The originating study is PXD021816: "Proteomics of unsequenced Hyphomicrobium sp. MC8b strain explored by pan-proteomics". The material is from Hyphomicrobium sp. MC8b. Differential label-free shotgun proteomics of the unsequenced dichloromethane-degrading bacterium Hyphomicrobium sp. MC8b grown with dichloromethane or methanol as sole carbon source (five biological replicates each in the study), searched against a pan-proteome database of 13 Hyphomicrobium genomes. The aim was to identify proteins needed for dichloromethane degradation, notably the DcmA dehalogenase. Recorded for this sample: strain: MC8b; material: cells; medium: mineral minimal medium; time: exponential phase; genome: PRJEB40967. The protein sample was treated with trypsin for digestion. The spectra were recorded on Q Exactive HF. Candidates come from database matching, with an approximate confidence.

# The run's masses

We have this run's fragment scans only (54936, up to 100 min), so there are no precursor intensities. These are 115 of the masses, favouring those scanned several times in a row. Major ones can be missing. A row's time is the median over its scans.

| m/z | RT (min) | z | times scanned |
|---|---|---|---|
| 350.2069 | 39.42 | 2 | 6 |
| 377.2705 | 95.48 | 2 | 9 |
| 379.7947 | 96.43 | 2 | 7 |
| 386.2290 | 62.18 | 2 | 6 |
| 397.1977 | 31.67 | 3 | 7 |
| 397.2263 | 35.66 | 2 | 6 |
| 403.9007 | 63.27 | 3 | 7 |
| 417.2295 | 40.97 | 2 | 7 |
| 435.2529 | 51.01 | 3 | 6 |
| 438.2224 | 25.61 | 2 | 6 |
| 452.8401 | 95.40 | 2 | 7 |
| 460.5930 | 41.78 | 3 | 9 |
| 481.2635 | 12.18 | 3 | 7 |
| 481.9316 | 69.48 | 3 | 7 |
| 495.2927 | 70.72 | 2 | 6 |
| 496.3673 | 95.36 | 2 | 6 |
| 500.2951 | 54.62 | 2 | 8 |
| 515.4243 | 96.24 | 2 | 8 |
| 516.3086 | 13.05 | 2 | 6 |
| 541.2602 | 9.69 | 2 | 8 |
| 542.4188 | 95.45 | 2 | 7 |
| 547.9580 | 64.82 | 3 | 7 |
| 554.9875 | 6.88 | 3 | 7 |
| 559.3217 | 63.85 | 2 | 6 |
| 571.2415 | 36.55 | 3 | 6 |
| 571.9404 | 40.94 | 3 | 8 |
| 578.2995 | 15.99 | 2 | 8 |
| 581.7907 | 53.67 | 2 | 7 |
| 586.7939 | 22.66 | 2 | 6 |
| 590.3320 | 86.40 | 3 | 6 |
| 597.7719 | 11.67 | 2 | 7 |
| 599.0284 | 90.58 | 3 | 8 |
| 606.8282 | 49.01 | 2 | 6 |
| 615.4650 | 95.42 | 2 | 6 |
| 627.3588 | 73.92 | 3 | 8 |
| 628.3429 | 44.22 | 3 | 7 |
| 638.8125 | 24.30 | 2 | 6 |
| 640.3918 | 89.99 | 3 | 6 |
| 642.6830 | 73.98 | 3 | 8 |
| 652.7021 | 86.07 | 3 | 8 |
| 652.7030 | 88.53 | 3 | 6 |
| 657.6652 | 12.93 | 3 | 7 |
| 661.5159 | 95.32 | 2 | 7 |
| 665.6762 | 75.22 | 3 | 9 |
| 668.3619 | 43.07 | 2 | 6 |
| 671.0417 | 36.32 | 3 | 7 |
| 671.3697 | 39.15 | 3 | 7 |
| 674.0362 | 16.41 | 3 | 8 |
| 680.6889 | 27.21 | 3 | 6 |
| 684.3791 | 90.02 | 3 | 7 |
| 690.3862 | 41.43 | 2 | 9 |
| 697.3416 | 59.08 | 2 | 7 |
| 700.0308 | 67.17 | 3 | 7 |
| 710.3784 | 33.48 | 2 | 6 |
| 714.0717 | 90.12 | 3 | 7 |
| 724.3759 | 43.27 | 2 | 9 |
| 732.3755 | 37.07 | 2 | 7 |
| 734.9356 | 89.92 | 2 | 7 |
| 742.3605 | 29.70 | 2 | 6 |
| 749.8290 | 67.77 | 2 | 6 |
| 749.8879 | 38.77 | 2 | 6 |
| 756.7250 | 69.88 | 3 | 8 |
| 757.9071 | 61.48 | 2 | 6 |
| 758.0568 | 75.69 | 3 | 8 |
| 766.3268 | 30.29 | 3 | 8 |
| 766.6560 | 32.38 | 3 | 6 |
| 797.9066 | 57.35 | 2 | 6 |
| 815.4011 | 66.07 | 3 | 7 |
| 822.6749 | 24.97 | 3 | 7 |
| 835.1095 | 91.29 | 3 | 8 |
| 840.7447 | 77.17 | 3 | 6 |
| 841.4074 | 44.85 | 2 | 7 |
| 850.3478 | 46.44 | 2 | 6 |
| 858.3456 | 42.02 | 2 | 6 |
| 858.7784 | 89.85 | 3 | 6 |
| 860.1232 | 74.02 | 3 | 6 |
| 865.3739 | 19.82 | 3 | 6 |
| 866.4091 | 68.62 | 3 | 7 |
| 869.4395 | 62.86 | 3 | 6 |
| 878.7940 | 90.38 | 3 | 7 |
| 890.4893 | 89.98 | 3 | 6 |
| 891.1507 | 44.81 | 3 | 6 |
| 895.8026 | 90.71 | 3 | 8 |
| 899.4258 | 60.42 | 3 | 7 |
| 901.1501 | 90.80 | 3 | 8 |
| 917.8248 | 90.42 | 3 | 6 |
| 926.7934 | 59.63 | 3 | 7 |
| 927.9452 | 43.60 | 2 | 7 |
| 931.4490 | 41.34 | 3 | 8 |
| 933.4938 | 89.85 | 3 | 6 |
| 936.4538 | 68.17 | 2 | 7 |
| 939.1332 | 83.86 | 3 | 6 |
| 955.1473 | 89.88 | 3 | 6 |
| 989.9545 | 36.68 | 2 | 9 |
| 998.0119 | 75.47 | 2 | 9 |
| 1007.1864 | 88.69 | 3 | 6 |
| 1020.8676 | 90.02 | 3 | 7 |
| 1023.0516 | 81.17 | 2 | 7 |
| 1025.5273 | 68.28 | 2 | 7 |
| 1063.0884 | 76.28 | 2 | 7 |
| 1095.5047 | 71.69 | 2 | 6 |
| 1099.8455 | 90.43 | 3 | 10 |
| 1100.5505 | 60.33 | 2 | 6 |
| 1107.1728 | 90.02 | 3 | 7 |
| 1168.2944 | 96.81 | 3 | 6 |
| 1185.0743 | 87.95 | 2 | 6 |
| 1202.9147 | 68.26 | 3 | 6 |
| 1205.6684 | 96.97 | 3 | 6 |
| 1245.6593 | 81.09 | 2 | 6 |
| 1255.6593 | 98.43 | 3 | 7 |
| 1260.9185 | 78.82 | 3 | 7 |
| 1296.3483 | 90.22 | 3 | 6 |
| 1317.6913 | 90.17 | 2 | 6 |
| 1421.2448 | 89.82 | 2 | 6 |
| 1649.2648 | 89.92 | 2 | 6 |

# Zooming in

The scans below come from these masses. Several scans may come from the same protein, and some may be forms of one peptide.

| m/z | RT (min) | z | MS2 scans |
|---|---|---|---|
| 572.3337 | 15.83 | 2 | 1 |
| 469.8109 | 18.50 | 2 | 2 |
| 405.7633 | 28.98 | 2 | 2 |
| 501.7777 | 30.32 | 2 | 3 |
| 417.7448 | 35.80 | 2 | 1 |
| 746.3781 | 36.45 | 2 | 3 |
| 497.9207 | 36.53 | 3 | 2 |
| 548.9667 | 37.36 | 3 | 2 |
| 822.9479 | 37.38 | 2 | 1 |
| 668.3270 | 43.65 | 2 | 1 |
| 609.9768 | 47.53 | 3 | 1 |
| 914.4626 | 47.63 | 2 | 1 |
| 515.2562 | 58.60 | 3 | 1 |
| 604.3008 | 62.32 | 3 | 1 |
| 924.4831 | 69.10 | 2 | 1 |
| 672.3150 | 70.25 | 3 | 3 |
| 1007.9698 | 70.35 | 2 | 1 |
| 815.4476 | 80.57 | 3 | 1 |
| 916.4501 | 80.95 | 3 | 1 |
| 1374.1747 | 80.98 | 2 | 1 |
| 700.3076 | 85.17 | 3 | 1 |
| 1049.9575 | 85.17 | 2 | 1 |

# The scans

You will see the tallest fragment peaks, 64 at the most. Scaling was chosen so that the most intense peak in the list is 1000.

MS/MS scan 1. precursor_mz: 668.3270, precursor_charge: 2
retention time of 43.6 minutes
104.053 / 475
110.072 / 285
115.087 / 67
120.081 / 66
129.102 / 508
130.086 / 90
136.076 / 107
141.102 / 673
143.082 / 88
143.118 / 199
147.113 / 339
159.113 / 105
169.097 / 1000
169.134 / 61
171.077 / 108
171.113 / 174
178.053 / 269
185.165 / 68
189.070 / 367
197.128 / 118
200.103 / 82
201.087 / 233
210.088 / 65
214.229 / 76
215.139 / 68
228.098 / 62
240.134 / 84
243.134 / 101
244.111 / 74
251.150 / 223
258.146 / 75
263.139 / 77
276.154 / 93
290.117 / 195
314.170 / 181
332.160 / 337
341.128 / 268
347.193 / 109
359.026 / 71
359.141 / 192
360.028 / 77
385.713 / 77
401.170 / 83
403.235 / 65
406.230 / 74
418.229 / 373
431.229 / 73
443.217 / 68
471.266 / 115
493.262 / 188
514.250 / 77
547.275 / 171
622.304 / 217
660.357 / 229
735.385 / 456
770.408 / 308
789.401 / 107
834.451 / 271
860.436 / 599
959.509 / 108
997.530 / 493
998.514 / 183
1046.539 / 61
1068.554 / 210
Fragment annotation: -
Proposed peptide: unknown

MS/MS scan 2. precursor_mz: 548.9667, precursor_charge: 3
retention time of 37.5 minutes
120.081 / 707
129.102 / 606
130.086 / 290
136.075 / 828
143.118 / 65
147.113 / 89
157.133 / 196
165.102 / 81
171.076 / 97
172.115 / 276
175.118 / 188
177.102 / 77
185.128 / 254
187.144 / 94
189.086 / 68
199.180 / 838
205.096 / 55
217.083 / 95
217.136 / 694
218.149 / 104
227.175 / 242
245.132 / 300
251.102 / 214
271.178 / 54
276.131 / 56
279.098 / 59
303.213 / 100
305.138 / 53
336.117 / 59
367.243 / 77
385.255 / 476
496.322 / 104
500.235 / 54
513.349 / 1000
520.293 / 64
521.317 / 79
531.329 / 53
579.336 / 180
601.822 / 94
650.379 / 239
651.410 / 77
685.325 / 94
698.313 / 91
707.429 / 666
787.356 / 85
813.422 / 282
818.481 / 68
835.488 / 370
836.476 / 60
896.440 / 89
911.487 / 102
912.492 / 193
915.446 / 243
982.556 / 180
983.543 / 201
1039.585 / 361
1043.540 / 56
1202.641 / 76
Fragment annotation: {"y1 +K": 147.113, "y2 +R": 303.213, "y4 +PL": 513.349, "y6 +GH": 707.429, "y7 +Q": 835.488, "y8 +F": 982.556, "y9 +G": 1039.585, "y9^2": 520.293, "y10 +Y": 1202.641, "y10^2": 601.822, "b2 +IL": 227.175, "y1-H2O": 129.102, "y1-NH3": 130.086, "y4-NH3": 496.322, "a2": 199.180, "internal GF-CO": 177.102, "internal TD-CO": 189.086, "internal GF": 205.096, "internal TD": 217.083, "internal DY-CO": 251.102, "internal DY": 279.098, "internal DYG": 336.117, "internal PLR": 367.243, "immonium F": 120.081, "immonium Y": 136.075}
Proposed peptide: ILTDYGFQGHPLRK, 99%
Source protein: NADH-quinone oxidoreductase subunit C (nuoC, A0A1I7NG98, Hyphomicrobium facile)

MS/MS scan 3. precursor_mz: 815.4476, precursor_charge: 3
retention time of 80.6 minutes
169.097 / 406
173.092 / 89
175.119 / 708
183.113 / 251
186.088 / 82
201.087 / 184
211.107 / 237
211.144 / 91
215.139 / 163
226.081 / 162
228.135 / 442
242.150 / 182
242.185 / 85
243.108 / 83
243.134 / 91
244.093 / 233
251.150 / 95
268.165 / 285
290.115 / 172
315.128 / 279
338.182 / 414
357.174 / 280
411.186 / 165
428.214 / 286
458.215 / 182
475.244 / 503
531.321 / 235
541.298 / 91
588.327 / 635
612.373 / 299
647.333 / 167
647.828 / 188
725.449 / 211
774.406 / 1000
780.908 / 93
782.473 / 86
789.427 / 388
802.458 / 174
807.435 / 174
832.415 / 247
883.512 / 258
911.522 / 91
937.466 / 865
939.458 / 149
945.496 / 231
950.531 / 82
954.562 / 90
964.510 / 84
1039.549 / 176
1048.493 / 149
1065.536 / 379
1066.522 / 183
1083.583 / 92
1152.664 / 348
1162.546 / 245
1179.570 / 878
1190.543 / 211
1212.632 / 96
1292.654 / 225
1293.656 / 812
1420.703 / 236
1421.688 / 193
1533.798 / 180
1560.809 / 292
Fragment annotation: {"y1 +R": 175.119, "y2 +Y": 338.182, "y3 +H": 475.244, "y4 +L": 588.327, "y5 +W": 774.406, "y6 +Y": 937.466, "y7 +Q": 1065.536, "y8 +N": 1179.570, "y9 +I": 1292.654, "y11 +GA": 1420.703, "y12 +L": 1533.798, "b2 +LN": 228.135, "b3 +E": 357.174, "b4 +A": 428.214, "b5 +L": 541.298, "b7 +KL": 782.473, "b8 +E": 911.522, "b11 +LGA": 1152.664, "y3-NH3": 458.215, "y7-NH3": 1048.493, "y8-NH3": 1162.546, "b2-NH3": 211.107, "b4-NH3": 411.186, "internal EA-CO": 173.092, "internal EA": 201.087, "internal LE-CO": 215.139, "internal NE-H2O": 226.081, "internal LGA": 242.150, "internal LK": 242.185, "internal NQ": 243.108, "internal LE": 243.134, "internal NE": 244.093, "internal LH": 251.150, "internal NEA": 315.128}
Proposed peptide: LNEALKLELGAINQYWLHYR, 90%

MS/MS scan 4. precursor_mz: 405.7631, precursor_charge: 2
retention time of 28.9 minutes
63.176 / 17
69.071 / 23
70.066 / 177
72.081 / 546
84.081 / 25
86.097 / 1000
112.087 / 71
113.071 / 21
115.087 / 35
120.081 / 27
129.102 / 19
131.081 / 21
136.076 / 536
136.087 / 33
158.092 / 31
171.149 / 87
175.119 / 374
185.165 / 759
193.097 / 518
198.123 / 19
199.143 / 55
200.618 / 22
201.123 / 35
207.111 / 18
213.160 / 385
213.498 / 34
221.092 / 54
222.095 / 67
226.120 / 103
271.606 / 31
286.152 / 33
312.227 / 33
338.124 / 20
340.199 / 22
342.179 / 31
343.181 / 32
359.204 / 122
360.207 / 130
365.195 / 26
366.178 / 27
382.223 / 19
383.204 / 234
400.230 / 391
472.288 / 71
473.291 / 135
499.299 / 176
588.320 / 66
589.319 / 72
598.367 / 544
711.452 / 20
Fragment annotation: {"y1 +R": 175.119, "y3 +PQ": 400.230, "y4 +V": 499.299, "y5 +V": 598.367, "y6 +I": 711.452, "b2 +VI": 213.160, "b3 +V": 312.227, "y1-NH3": 158.092, "y2-NH3": 286.152, "y3-H2O": 382.223, "y3-NH3": 383.204, "a2": 185.165, "internal VV-CO": 171.149, "internal PQ-CO": 198.123, "internal VV": 199.143, "internal PQ": 226.120, "immonium P": 70.066, "immonium V": 72.081, "immonium L/I": 86.097, "immonium R-NH3": 112.087}
Proposed peptide: VIVVPQR, 99%
Source protein: Leucine--tRNA ligase (leuS, A0A1I7NSD5, Hyphomicrobium facile)

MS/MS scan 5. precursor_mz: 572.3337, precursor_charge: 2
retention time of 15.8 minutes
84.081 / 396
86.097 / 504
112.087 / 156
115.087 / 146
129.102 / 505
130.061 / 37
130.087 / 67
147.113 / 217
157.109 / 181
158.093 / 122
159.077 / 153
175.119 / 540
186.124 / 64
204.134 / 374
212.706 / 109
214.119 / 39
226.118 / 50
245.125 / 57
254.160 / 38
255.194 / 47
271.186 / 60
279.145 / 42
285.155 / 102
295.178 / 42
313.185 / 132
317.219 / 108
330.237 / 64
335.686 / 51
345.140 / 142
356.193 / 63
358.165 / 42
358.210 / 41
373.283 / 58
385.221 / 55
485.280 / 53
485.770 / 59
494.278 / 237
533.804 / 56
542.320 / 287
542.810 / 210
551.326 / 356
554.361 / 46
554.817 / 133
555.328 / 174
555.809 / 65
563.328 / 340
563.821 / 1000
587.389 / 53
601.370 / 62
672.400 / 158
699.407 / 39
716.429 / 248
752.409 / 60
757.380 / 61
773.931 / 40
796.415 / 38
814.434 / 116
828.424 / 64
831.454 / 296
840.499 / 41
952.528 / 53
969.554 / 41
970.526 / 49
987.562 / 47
Fragment annotation: {"y1 +R": 175.119, "y5": 587.389, "y6 +E": 716.429, "y7 +D": 831.454, "y8 +R": 987.562, "y8^2": 494.278, "b4^2": 279.145, "b5^2 +L": 335.686, "b6^2 +V": 385.221, "b8 +IS": 969.554, "b8^2": 485.280, "y1-H2O": 157.109, "y1-NH3": 158.093, "y2-NH3": 245.125, "y3-NH3": 358.210, "y6-NH3": 699.407, "y7-NH3": 814.434, "y8-NH3": 970.526, "y8-NH3^2": 485.770, "b6-NH3": 752.409, "b8-NH3": 952.528, "parent-H2O^2": 563.328, "parent-NH3^2": 563.821, "immonium L/I": 86.097, "immonium R-NH3": 112.087}
Proposed peptide: RRDELVISR, 99%
Source protein: Leucine--tRNA ligase (leuS, A0A1I7NSD5, Hyphomicrobium facile)
Further peaks fit a co-eluting peptide: TGADKAAAAAIGK (2+, m/z 572.82): y1 147.113, b2 159.077, y2 204.134, y3 317.219, b4 345.140, y7 601.370, b10 828.424

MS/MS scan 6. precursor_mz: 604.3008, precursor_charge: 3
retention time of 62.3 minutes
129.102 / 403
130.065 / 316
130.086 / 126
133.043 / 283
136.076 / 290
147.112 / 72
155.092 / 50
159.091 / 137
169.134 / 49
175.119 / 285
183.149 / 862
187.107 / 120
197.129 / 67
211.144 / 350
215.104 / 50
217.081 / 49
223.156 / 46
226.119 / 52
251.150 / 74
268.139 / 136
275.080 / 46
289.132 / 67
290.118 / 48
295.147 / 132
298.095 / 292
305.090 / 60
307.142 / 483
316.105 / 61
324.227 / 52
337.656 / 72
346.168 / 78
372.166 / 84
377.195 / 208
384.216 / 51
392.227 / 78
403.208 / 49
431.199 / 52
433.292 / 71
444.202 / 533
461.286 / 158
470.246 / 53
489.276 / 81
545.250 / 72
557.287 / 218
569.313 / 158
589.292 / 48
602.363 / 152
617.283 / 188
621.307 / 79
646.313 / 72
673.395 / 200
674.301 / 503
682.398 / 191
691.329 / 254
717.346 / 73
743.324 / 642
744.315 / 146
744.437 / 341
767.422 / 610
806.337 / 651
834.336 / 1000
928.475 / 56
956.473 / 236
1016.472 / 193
Fragment annotation: {"y1 +K": 147.112, "y2 +C[+57.0215]": 307.142, "y3 +H": 444.202, "y4 +I": 557.287, "y6 +PI": 767.422, "y6^2": 384.216, "y8^2 +PI": 489.276, "b2 +[-17.0265]-QR": 268.139, "b3 +Y": 431.199, "b4 +W": 617.283, "b5 +G": 674.301, "b5^2": 337.656, "b6 +C[+57.0215]": 834.336, "y1-H2O": 129.102, "y1-NH3": 130.086, "y2-H2O": 289.132, "y2-NH3": 290.118, "y10-NH3^2": 589.292, "a3": 403.208, "a5": 646.313, "a6": 806.337, "internal IPI": 324.227, "internal PIIH": 461.286, "immonium C(cam)": 133.043, "immonium Y": 136.076, "immonium W": 159.091}
Proposed peptide: [-17.0265]-QRYWGC[+57.0215]PIPIIHC[+57.0215]K, 99%
Source protein: Leucine--tRNA ligase (leuS, A0A1I7NSD5, Hyphomicrobium facile)

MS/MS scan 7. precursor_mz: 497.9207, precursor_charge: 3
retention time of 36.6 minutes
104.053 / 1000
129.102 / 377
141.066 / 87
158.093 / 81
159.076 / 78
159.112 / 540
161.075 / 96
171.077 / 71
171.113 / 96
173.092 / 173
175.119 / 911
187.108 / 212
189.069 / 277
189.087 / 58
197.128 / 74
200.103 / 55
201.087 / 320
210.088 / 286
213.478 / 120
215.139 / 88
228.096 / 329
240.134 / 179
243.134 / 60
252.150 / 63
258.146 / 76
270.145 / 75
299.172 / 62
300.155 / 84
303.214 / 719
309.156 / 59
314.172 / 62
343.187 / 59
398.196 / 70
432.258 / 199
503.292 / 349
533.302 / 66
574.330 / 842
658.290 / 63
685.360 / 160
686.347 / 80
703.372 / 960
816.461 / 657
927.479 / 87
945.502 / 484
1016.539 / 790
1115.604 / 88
Fragment annotation: -
Proposed peptide: unidentified

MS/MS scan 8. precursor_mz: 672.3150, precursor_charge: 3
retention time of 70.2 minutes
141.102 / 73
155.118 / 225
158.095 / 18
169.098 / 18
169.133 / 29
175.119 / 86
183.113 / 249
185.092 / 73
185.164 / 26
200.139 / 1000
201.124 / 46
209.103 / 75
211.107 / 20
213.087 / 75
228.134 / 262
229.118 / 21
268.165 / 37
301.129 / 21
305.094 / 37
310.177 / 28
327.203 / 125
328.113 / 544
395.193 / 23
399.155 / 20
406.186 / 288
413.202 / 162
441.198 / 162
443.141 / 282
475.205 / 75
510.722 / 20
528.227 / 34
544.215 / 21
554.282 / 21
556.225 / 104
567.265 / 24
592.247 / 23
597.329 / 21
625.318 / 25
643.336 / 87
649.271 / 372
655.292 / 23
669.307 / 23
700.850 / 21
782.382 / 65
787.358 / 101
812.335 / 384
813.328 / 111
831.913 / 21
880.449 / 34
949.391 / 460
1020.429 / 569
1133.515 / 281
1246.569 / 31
Fragment annotation: {"y1 +R": 175.119, "y3 +C[+57.0215]A": 406.186, "y5 +AD": 592.247, "y6 +G": 649.271, "y7 +Y": 812.335, "y8 +H": 949.391, "y8^2": 475.205, "y9 +A": 1020.429, "y9^2": 510.722, "y10 +I": 1133.515, "y10^2": 567.265, "y14^2": 787.358, "b2 +NL": 228.134, "b3 +V": 327.203, "y1-NH3": 158.095, "b2-NH3": 211.107, "b3-NH3": 310.177, "a2": 200.139, "internal DP-CO": 185.092, "internal DI-CO": 201.124, "internal AH": 209.103, "internal DP": 213.087, "internal DI": 229.118, "internal HY": 301.129, "internal DPD": 328.113, "internal PDDI": 441.198, "internal DPDD": 443.141, "internal PDDII": 554.282, "internal PDDIIA": 625.318}
Proposed peptide: NLVDPDDIIAHYGADC[+57.0215]AR, 99%
Source protein: Leucine--tRNA ligase (leuS, A0A1I7NSD5, Hyphomicrobium facile)

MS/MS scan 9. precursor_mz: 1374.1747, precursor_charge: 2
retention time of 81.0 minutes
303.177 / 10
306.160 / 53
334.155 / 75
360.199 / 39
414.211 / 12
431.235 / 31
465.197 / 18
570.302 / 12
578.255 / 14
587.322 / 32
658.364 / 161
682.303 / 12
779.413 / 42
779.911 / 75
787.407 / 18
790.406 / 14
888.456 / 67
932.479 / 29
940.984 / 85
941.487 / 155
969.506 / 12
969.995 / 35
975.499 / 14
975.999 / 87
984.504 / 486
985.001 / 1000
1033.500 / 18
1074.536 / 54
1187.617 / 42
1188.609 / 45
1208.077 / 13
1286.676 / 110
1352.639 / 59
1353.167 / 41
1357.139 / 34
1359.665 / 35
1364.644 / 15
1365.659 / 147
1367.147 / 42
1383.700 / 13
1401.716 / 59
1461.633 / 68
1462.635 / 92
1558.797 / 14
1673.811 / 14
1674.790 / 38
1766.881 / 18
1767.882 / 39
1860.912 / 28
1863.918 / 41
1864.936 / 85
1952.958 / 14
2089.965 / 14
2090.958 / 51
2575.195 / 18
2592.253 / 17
Fragment annotation: {"y3 +AGR": 303.177, "y4 +G": 360.199, "y5 +A": 431.235, "y7 +GV": 587.322, "y8 +A": 658.364, "y9 +E": 787.407, "y10 +T": 888.456, "y11 +W": 1074.536, "y12 +I": 1187.617, "y13 +V": 1286.676, "y14 +D": 1401.716, "y15^2 +R": 779.413, "y18^2 +PPE": 940.984, "y19^2 +S": 984.504, "b2 +WF": 334.155, "b3 +M": 465.197, "b12": 1461.633, "b14 +VI": 1673.811, "b17 +WTE": 2089.965, "y5-NH3": 414.211, "y7-NH3": 570.302, "y14-H2O": 1383.700, "y17-NH3": 1766.881, "y18-NH3": 1863.918, "y18-NH3^2": 932.479, "y19-H2O^2": 975.499, "y19-NH3^2": 975.999, "y20-NH3^2": 1033.500, "a2": 306.160, "parent-NH3^2": 1365.659, "y15^2+i": 779.911, "y18^2+i": 941.487, "y19^2+i": 985.001, "b12+i": 1462.635, "y18-NH3+i": 1864.936}
Proposed peptide: WFMLSDSPPERDVIWTEAGVAGAGR, 90%
Source protein: Leucine--tRNA ligase (leuS, A0A1I7NSD5, Hyphomicrobium facile)

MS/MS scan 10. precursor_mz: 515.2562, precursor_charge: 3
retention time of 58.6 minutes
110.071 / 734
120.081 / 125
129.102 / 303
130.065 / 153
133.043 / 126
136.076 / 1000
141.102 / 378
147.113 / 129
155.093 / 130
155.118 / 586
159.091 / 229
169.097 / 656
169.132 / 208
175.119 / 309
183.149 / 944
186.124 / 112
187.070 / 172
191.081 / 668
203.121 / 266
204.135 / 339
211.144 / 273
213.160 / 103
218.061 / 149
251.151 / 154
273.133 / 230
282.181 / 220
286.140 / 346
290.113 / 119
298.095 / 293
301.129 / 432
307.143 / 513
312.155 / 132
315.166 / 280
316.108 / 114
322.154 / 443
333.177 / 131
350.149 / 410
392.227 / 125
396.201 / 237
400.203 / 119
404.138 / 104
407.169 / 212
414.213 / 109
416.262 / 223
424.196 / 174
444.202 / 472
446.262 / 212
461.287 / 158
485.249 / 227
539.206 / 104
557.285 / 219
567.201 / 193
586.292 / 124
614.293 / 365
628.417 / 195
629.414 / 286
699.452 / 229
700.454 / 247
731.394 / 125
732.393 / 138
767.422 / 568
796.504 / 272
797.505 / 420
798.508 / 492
Compared with scan 6, the neutral mass is about 267.13 Da lighter. The peaks in common include scan 6's y1, y2, y3, y4 and y6. Moved by the same mass: that scan's b4 to 350.149 (b2 here), b5 to 407.169 (b3 here), b6 to 567.201 (b4 here).
Fragment annotation: {"y1 +K": 147.113, "y2 +C[+57.0215]": 307.143, "y3 +H": 444.202, "y4 +I": 557.285, "y6 +PI": 767.422, "b2 +YW": 350.149, "b3 +G": 407.169, "b4 +C[+57.0215]": 567.201, "y1-H2O": 129.102, "y2-NH3": 290.113, "a2": 322.154, "a4": 539.206, "internal WGC[+57.0215]": 404.138, "internal PIIH": 461.287, "immonium H": 110.071, "immonium C(cam)": 133.043, "immonium Y": 136.076, "immonium W": 159.091}
Proposed peptide: YWGC[+57.0215]PIPIIHC[+57.0215]K, 99%
Source protein: Leucine--tRNA ligase (leuS, A0A1I7NSD5, Hyphomicrobium facile)

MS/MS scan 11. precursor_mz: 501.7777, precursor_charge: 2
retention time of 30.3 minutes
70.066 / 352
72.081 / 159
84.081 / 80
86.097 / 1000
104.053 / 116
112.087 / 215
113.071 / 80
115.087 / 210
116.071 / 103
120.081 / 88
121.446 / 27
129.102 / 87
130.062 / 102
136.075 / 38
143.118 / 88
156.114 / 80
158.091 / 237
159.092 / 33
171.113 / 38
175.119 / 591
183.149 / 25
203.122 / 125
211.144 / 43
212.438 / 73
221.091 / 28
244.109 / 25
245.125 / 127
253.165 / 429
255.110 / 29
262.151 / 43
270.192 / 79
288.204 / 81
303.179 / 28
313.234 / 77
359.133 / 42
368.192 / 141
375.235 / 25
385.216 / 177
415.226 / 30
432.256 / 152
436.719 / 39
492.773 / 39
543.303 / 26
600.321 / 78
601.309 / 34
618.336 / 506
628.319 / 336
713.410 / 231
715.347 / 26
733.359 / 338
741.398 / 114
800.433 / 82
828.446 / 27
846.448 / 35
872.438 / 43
Fragment annotation: {"y1 +R": 175.119, "y2 +S": 262.151, "y3 +I": 375.235, "y4 +G": 432.256, "y5 +W": 618.336, "y6 +D": 733.359, "b2 +LR": 270.192, "b3 +D": 385.216, "b5 +WG": 628.319, "b6 +I": 741.398, "y1-NH3": 158.091, "y2-NH3": 245.125, "y4-NH3": 415.226, "y5-H2O": 600.321, "y5-NH3": 601.309, "y6-H2O": 715.347, "y7-NH3": 872.438, "y7-NH3^2": 436.719, "b2-NH3": 253.165, "b3-NH3": 368.192, "a6": 713.410, "parent-H2O^2": 492.773, "internal GI-CO": 143.118, "internal GI": 171.113, "internal WG": 244.109, "internal DWG": 359.133, "immonium L/I": 86.097, "immonium R-NH3": 112.087, "immonium W": 159.092}
Proposed peptide: LRDWGISR, 99%
Source protein: Leucine--tRNA ligase (leuS, A0A1I7NSD5, Hyphomicrobium facile)

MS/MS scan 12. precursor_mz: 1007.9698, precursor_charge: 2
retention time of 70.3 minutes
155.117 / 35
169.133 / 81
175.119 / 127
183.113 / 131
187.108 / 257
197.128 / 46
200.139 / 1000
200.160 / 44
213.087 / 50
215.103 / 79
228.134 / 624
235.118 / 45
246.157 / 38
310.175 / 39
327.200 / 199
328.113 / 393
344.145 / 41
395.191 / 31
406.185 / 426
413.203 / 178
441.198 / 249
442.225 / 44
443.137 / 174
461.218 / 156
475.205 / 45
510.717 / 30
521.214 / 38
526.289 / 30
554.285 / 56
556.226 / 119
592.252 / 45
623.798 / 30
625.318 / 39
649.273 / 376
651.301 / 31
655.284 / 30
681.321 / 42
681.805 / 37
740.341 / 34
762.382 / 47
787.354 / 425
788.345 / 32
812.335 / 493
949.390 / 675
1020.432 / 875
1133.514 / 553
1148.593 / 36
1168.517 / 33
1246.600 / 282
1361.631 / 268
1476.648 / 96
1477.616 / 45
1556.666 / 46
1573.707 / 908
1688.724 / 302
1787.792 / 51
The same neutral mass as scan 8, in a different charge state and at about the same time. Recurring here: that scan's y5, y6, y7, y8, y9, y9^2, y10 and y14^2.
Fragment annotation: {"y1 +R": 175.119, "y2 +A": 246.157, "y3 +C[+57.0215]": 406.185, "y4 +D": 521.214, "y5 +A": 592.252, "y6 +G": 649.273, "y7 +Y": 812.335, "y8 +H": 949.390, "y9 +A": 1020.432, "y9^2": 510.717, "y10 +I": 1133.514, "y11 +I": 1246.600, "y11^2": 623.798, "y12 +D": 1361.631, "y12^2": 681.321, "y13 +D": 1476.648, "y14 +P": 1573.707, "y14^2": 787.354, "y15 +D": 1688.724, "y16 +V": 1787.792, "b2 +NL": 228.134, "b3 +V": 327.200, "b4 +D": 442.225, "y14-NH3": 1556.666, "b3-NH3": 310.175, "a2": 200.139, "internal VD-CO": 187.108, "internal DP": 213.087, "internal VD": 215.103, "internal DPD": 328.113, "internal DDI": 344.145, "internal PDDI": 441.198, "internal DPDD": 443.137, "internal PDDII": 554.285, "internal PDDIIA": 625.318}
Proposed peptide: NLVDPDDIIAHYGADC[+57.0215]AR, 99%
Source protein: Leucine--tRNA ligase (leuS, A0A1I7NSD5, Hyphomicrobium facile)

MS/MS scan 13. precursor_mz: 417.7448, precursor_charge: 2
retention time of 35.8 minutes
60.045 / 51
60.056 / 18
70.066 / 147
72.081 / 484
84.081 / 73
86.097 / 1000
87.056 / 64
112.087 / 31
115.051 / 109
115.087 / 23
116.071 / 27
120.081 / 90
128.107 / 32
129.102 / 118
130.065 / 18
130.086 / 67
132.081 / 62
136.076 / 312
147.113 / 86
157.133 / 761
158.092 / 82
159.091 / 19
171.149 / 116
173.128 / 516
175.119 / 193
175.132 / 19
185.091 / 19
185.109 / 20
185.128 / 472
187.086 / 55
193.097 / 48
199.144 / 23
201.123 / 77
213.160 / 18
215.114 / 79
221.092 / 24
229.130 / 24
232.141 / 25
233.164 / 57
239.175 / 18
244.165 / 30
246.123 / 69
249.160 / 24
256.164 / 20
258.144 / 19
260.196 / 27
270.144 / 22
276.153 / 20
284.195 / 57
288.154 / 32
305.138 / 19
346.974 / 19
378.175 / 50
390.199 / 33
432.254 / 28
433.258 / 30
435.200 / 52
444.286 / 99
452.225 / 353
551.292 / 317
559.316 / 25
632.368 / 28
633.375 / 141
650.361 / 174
Fragment annotation: {"y1 +R": 175.119, "y2 +G": 232.141, "y4 +GY": 452.225, "y5 +V": 551.292, "y5^2": 276.153, "y6 +V": 650.361, "b2 +AL": 185.128, "b3 +V": 284.195, "y1-NH3": 158.092, "y2-NH3": 215.114, "y3-NH3": 378.175, "y4-NH3": 435.200, "a2": 157.133, "internal VV-CO": 171.149, "internal GY-CO": 193.097, "internal VV": 199.144, "internal LV": 213.160, "internal GY": 221.092, "internal VVG": 256.164, "immonium V": 72.081, "immonium L/I": 86.097, "immonium R-NH3": 112.087, "immonium Y": 136.076}
Proposed peptide: ALVVGYGR, 70%; something unlisted, 30%
Source protein: Kef-type potassium/proton antiporter, CPA2 family (SAMN04488557_0026, A0A1I7MTG3, Hyphomicrobium facile), if the peptide is right

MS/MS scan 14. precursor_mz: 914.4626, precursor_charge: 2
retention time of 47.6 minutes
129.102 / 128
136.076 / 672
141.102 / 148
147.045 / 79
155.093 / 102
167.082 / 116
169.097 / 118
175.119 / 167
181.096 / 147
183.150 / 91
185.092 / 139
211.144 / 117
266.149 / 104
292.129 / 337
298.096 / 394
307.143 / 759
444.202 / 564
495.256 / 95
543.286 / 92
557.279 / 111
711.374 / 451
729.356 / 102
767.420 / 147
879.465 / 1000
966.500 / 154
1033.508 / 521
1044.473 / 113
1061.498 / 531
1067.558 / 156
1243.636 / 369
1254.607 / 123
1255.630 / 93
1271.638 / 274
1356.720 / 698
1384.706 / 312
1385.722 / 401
Relative to scan 6, the neutral mass is about 17.03 Da heavier. Shared peaks include that scan's y2, y3, y4 and y6.
Fragment annotation: {"y2 +C[+57.0215]K": 307.143, "y3 +H": 444.202, "y4 +I": 557.279, "y6 +PI": 767.420, "b8": 1061.498, "b10 +PI": 1271.638, "b11 +I": 1384.706, "y1-H2O": 129.102, "b8-NH3": 1044.473, "b10-NH3": 1254.607, "a8": 1033.508, "a10": 1243.636, "a11": 1356.720, "immonium Y": 136.076}
Proposed peptide: QRYWGC[+57.0215]PIPIIHC[+57.0215]K, 90%
Source protein: Leucine--tRNA ligase (leuS, A0A1I7NSD5, Hyphomicrobium facile)

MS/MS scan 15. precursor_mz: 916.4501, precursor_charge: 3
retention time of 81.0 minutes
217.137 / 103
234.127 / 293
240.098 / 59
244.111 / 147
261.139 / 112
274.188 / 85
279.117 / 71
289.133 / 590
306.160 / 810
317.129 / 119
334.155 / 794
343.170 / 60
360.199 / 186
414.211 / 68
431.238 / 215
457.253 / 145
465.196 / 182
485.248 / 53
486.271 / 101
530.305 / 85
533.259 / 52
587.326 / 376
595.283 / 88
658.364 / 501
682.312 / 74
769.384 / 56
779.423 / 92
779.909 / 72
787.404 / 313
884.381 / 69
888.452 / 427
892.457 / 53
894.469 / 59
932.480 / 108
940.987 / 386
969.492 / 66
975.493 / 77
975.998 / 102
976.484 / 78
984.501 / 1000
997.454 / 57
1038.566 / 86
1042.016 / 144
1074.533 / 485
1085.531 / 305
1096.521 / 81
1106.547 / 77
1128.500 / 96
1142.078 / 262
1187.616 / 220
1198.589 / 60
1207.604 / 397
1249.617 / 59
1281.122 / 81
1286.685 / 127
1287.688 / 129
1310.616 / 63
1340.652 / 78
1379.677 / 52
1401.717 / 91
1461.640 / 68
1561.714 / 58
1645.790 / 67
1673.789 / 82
The same neutral mass as scan 9, in a different charge state and at about the same time. Shared peaks include scan 9's y9, y10, y11, y12, y13, y14, y18^2 and y19^2.
Fragment annotation: {"y4": 360.199, "y5 +A": 431.238, "y6 +V": 530.305, "y7 +G": 587.326, "y8 +A": 658.364, "y9 +E": 787.404, "y10 +T": 888.452, "y11 +W": 1074.533, "y12 +I": 1187.616, "y13 +V": 1286.685, "y14 +D": 1401.717, "y17^2 +PER": 892.457, "y18^2 +P": 940.987, "y19^2 +S": 984.501, "y20^2 +D": 1042.016, "y21^2 +S": 1085.531, "y22^2 +L": 1142.078, "y23^2 +M": 1207.604, "y24^2 +F": 1281.122, "b2 +WF": 334.155, "b3 +M": 465.196, "b12": 1461.640, "b14 +VI": 1673.789, "y4-NH3": 343.170, "y5-NH3": 414.211, "y18-NH3^2": 932.480, "y19-H2O^2": 975.493, "y19-NH3^2": 975.998, "y23-H2O^2": 1198.589, "a2": 306.160, "internal FM": 279.117, "internal PPERD": 595.283, "y13+i": 1287.688}
Proposed peptide: WFMLSDSPPERDVIWTEAGVAGAGR, 99%
Source protein: Leucine--tRNA ligase (leuS, A0A1I7NSD5, Hyphomicrobium facile)

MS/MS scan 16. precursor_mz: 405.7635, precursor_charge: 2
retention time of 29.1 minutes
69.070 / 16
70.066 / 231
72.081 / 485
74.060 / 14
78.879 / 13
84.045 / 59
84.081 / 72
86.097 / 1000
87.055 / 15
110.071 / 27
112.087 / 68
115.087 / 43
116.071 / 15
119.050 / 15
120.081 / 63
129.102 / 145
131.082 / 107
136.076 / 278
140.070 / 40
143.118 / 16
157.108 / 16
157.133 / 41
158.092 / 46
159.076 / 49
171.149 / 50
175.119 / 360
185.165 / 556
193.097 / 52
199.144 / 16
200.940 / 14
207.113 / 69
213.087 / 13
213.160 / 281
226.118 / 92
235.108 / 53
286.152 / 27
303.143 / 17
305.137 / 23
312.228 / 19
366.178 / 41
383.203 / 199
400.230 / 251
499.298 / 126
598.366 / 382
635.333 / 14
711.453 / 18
The same precursor as scan 4 and at about the same time. Shared peaks include that scan's b2, b3, y1, y3, y4, y5 and y6.
Fragment annotation: {"y1 +R": 175.119, "y3 +PQ": 400.230, "y4 +V": 499.298, "y5 +V": 598.366, "y6 +I": 711.453, "b2 +VI": 213.160, "b3 +V": 312.228, "y1-H2O": 157.108, "y1-NH3": 158.092, "y2-NH3": 286.152, "y3-NH3": 383.203, "a2": 185.165, "internal VV-CO": 171.149, "internal VV": 199.144, "internal PQ": 226.118, "immonium P": 70.066, "immonium V": 72.081, "immonium Q-NH3": 84.045, "immonium L/I": 86.097, "immonium R-NH3": 112.087}
Proposed peptide: VIVVPQR, 99%
Source protein: Leucine--tRNA ligase (leuS, A0A1I7NSD5, Hyphomicrobium facile)

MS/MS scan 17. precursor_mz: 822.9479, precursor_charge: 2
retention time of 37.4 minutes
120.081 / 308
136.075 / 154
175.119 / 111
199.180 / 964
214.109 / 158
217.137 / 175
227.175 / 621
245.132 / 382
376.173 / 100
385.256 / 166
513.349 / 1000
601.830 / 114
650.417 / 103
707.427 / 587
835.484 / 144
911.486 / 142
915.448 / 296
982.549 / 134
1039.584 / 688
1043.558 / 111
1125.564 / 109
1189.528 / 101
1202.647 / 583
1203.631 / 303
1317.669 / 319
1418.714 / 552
The same neutral mass as scan 2, in a different charge state and at about the same time. Shared peaks include scan 2's b2, y4, y6, y7, y8, y9, y10 and y10^2.
Fragment annotation: {"y4": 513.349, "y5 +H": 650.417, "y6 +G": 707.427, "y7 +Q": 835.484, "y8 +F": 982.549, "y9 +G": 1039.584, "y10 +Y": 1202.647, "y10^2": 601.830, "y11 +D": 1317.669, "y12 +T": 1418.714, "b2 +IL": 227.175, "a2": 199.180, "immonium F": 120.081, "immonium Y": 136.075}
Proposed peptide: ILTDYGFQGHPLRK, 99%
Source protein: NADH-quinone oxidoreductase subunit C (nuoC, A0A1I7NG98, Hyphomicrobium facile)

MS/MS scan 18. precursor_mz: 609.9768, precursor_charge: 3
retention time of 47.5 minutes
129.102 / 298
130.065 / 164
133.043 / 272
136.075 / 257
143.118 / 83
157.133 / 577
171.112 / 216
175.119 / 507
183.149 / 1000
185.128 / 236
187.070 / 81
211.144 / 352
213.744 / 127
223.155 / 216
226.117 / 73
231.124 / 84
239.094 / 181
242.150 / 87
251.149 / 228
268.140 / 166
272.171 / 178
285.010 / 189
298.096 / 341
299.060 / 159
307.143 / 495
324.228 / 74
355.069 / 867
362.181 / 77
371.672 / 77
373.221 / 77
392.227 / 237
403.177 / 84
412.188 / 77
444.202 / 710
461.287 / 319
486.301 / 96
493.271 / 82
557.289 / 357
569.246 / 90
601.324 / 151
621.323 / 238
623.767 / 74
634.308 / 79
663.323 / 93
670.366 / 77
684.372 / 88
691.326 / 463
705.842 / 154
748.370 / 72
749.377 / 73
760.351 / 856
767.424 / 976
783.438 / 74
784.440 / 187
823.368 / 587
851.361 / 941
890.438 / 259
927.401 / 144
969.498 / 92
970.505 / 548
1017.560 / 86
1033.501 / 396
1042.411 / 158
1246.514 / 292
The same neutral mass as scan 14, in a different charge state and at about the same time. Shared peaks include scan 14's y2, y3, y4 and y6.
Fragment annotation: {"y2 +C[+57.0215]K": 307.143, "y3 +H": 444.202, "y4 +I": 557.289, "y5 +I": 670.366, "y6 +P": 767.424, "b4": 634.308, "b5 +G": 691.326, "b6 +C[+57.0215]": 851.361, "y1-H2O": 129.102, "b2-NH3": 268.140, "a6": 823.368, "internal IPI": 324.228, "internal PIIH": 461.287, "immonium C(cam)": 133.043, "immonium Y": 136.075}
Proposed peptide: QRYWGC[+57.0215]PIPIIHC[+57.0215]K, 99%
Source protein: Leucine--tRNA ligase (leuS, A0A1I7NSD5, Hyphomicrobium facile)

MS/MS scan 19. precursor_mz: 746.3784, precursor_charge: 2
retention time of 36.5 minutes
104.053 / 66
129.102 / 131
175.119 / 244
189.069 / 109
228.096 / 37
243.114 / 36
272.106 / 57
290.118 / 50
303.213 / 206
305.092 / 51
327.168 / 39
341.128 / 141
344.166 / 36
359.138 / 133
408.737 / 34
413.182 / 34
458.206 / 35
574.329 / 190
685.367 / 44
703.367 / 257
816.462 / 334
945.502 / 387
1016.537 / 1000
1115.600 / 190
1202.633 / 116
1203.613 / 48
Fragment annotation: -
Proposed peptide: unknown

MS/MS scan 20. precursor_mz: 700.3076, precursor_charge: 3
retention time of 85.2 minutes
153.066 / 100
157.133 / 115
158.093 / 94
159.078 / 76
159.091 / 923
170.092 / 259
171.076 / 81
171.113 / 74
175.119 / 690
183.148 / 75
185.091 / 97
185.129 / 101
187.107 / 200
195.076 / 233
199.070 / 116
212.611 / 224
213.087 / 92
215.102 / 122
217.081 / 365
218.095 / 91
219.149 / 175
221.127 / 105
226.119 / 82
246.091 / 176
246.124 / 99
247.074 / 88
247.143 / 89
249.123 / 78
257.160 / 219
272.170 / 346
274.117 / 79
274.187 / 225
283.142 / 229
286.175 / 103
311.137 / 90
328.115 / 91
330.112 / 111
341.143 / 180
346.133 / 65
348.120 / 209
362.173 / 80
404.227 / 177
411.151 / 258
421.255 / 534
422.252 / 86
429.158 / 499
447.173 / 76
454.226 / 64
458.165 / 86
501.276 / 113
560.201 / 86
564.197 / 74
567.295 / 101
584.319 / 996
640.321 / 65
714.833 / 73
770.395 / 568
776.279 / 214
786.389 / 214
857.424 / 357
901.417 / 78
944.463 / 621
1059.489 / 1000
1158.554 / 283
Fragment annotation: {"y1 +R": 175.119, "y2 +V": 274.187, "y3 +F": 421.255, "y4 +Y": 584.319, "y5 +W": 770.395, "y6 +S": 857.424, "y7 +S": 944.463, "y8 +D": 1059.489, "y9 +V": 1158.554, "b4": 447.173, "y1-NH3": 158.093, "y2-NH3": 257.160, "y3-NH3": 404.227, "y4-NH3": 567.295, "b2-H2O": 213.087, "b3-H2O": 328.115, "b4-H2O": 429.158, "b5-H2O": 560.201, "b7-H2O": 776.279, "internal VD-CO": 187.107, "internal TD-H2O": 199.070, "internal VD": 215.102, "internal TD": 217.081, "internal FV-CO": 219.149, "internal TF-CO": 221.127, "internal SW-CO": 246.124, "internal MD": 247.074, "internal FV": 247.143, "internal TF": 249.123, "internal SW": 274.117, "internal YF-CO": 283.142, "internal YF": 311.137, "internal DTM-H2O": 330.112, "internal DTM": 348.120, "internal FVD": 362.173, "immonium W": 159.091}
Proposed peptide: ETDTMDTFVDSSWYFVR, 99%
Source protein: Leucine--tRNA ligase (leuS, A0A1I7NSD5, Hyphomicrobium facile)

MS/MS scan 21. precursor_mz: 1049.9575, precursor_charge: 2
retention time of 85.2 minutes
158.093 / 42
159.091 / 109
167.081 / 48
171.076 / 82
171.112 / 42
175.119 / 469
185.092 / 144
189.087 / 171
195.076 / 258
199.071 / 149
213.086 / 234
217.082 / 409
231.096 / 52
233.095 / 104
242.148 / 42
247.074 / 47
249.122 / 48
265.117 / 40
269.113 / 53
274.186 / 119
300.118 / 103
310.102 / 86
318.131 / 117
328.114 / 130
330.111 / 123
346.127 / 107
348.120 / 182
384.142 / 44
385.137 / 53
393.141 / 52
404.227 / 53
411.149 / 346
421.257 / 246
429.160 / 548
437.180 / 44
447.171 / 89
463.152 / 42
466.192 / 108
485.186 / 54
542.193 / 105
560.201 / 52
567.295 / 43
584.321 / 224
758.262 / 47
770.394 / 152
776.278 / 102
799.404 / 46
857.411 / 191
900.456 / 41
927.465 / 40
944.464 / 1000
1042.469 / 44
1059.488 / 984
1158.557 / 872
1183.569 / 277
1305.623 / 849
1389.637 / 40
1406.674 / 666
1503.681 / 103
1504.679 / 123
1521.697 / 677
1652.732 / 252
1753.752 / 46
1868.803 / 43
Same neutral mass as scan 20, in a different charge state and at about the same time. Recurring here: scan 20's y1, y2, y3, y4, y5, y7, y8 and y9.
Fragment annotation: {"y1 +R": 175.119, "y2 +V": 274.186, "y3 +F": 421.257, "y4 +Y": 584.321, "y5 +W": 770.394, "y7 +SS": 944.464, "y8 +D": 1059.488, "y9 +V": 1158.557, "y10 +F": 1305.623, "y11 +T": 1406.674, "y12 +D": 1521.697, "y13 +M": 1652.732, "y15 +DT": 1868.803, "b2 +ET": 231.096, "b3 +D": 346.127, "b4 +T": 447.171, "y1-NH3": 158.093, "y3-NH3": 404.227, "y4-NH3": 567.295, "y8-NH3": 1042.469, "y11-NH3": 1389.637, "y12-H2O": 1503.681, "y12-NH3": 1504.679, "b2-H2O": 213.086, "b3-H2O": 328.114, "b4-H2O": 429.160, "b5-H2O": 560.201, "b7-H2O": 776.278, "a3": 318.131, "internal TD-CO": 189.087, "internal TD-H2O": 199.071, "internal TD": 217.082, "internal TM": 233.095, "internal MD": 247.074, "internal TF": 249.122, "internal DTM-H2O": 330.111, "internal DTM": 348.120, "internal SWY": 437.180, "internal DTMD": 463.152, "immonium W": 159.091}
Proposed peptide: ETDTMDTFVDSSWYFVR, 99%
Source protein: Leucine--tRNA ligase (leuS, A0A1I7NSD5, Hyphomicrobium facile)

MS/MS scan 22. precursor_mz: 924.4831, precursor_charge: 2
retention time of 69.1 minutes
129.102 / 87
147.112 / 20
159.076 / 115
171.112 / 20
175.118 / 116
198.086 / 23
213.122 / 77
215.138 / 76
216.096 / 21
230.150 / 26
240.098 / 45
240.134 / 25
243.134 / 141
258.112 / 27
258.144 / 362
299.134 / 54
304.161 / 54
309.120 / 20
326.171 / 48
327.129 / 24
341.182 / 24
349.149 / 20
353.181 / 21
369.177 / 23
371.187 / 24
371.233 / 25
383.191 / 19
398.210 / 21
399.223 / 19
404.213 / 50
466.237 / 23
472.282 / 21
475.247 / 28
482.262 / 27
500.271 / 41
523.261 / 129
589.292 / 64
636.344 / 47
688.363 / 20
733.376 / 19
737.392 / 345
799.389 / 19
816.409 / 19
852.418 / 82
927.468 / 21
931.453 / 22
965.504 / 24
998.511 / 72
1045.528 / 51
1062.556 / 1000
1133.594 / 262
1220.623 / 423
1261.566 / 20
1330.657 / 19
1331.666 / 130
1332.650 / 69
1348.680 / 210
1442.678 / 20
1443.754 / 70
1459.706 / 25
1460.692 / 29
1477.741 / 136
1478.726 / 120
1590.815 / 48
Fragment annotation: {"y1 +R": 175.118, "y4 +GYA": 466.237, "y5 +G": 523.261, "y6 +I": 636.344, "y7 +T": 737.392, "y8 +D": 852.418, "y9 +L": 965.504, "y10 +P": 1062.556, "y11 +A": 1133.594, "y12 +S": 1220.623, "y13 +Q": 1348.680, "y15 +LE": 1590.815, "b2 +TG": 159.076, "b3 +V": 258.144, "b5 +LE": 500.271, "y10-NH3": 1045.528, "y13-NH3": 1331.666, "y14-H2O": 1459.706, "y14-NH3": 1460.692, "b3-H2O": 240.134, "b5-H2O": 482.262, "a3": 230.150, "internal IG": 171.112, "internal QS-H2O": 198.086, "internal TI": 215.138, "internal QS": 216.096, "internal LE": 243.134, "internal PLD": 326.171, "internal GGYA": 349.149, "internal GVLE": 399.223}
Proposed peptide: TGVLEQSAPLDTIGGYAR, 99%
Source protein: Amidase (HYPDE_23968, N0AZD3, Hyphomicrobium denitrificans)

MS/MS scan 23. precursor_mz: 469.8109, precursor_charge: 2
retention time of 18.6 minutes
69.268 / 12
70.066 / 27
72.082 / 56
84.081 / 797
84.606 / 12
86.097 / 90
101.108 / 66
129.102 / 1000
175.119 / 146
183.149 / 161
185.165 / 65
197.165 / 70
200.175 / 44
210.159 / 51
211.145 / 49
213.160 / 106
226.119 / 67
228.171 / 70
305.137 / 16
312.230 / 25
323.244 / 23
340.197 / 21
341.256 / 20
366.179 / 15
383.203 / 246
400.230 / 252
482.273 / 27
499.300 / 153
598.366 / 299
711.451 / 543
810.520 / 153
Compared with scan 16, the neutral mass is about 128.09 Da heavier. The peaks in common include that scan's y1, y3, y4, y5 and y6. Shifted by that mass: scan 16's b2 to 341.256 (b3 here).
Fragment annotation: {"y1 +R": 175.119, "y3 +PQ": 400.230, "y4 +V": 499.300, "y5 +V": 598.366, "y6 +I": 711.451, "y7 +V": 810.520, "b2 +KV": 228.171, "b3 +I": 341.256, "y3-NH3": 383.203, "y4-NH3": 482.273, "b2-H2O": 210.159, "b2-NH3": 211.145, "b3-H2O": 323.244, "a1": 101.108, "a2": 200.175, "internal VI-CO": 185.165, "internal VI": 213.160, "internal PQ": 226.119, "internal VIV": 312.230, "immonium P": 70.066, "immonium V": 72.082, "immonium K-NH3": 84.081, "immonium L/I": 86.097}
Proposed peptide: KVIVVPQR, 99%
Source protein: Leucine--tRNA ligase (leuS, A0A1I7NSD5, Hyphomicrobium facile)

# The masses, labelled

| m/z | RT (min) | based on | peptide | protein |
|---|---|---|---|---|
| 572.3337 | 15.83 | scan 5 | RRDELVISR | leuS |
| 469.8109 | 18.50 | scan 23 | KVIVVPQR | leuS |
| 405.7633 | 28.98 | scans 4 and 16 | VIVVPQR | leuS |
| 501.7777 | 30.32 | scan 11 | LRDWGISR | leuS |
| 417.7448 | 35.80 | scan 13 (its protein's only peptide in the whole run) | ALVVGYGR (uncertain) | Kef-type potassium/proton antiporter, CPA2 family (A0A1I7MTG3), if the peptide is right (rests on one peptide) |
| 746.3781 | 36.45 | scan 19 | unknown | - |
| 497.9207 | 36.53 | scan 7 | unknown | - |
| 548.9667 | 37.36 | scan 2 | ILTDYGFQGHPLRK | nuoC |
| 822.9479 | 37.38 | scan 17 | ILTDYGFQGHPLRK | nuoC |
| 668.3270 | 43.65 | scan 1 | unknown | - |
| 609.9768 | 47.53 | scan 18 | QRYWGC[+57.0215]PIPIIHC[+57.0215]K | leuS |
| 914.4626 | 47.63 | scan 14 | QRYWGC[+57.0215]PIPIIHC[+57.0215]K | leuS |
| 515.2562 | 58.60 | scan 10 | YWGC[+57.0215]PIPIIHC[+57.0215]K | leuS |
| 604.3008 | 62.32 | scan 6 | [-17.0265]-QRYWGC[+57.0215]PIPIIHC[+57.0215]K | leuS |
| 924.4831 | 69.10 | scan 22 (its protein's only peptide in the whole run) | TGVLEQSAPLDTIGGYAR | Amidase (N0AZD3) (rests on one peptide) |
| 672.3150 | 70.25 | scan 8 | NLVDPDDIIAHYGADC[+57.0215]AR | leuS |
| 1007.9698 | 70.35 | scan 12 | NLVDPDDIIAHYGADC[+57.0215]AR | leuS |
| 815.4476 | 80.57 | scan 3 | LNEALKLELGAINQYWLHYR | - |
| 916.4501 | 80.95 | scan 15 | WFMLSDSPPERDVIWTEAGVAGAGR | leuS |
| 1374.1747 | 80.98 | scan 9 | WFMLSDSPPERDVIWTEAGVAGAGR | leuS |
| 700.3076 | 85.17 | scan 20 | ETDTMDTFVDSSWYFVR | leuS |
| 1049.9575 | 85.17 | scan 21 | ETDTMDTFVDSSWYFVR | leuS |

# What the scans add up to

- Scans 4, 5, 6, 8, 9, 10, 11, 12, 14, 15, 16, 18, 20, 21 and 23: 9 peptides of Leucine--tRNA ligase (leuS, A0A1I7NSD5, Hyphomicrobium facile). These scans cover residues 431-452, 502-518, 640-682, 825-833 and 861-868 of its 874 residues.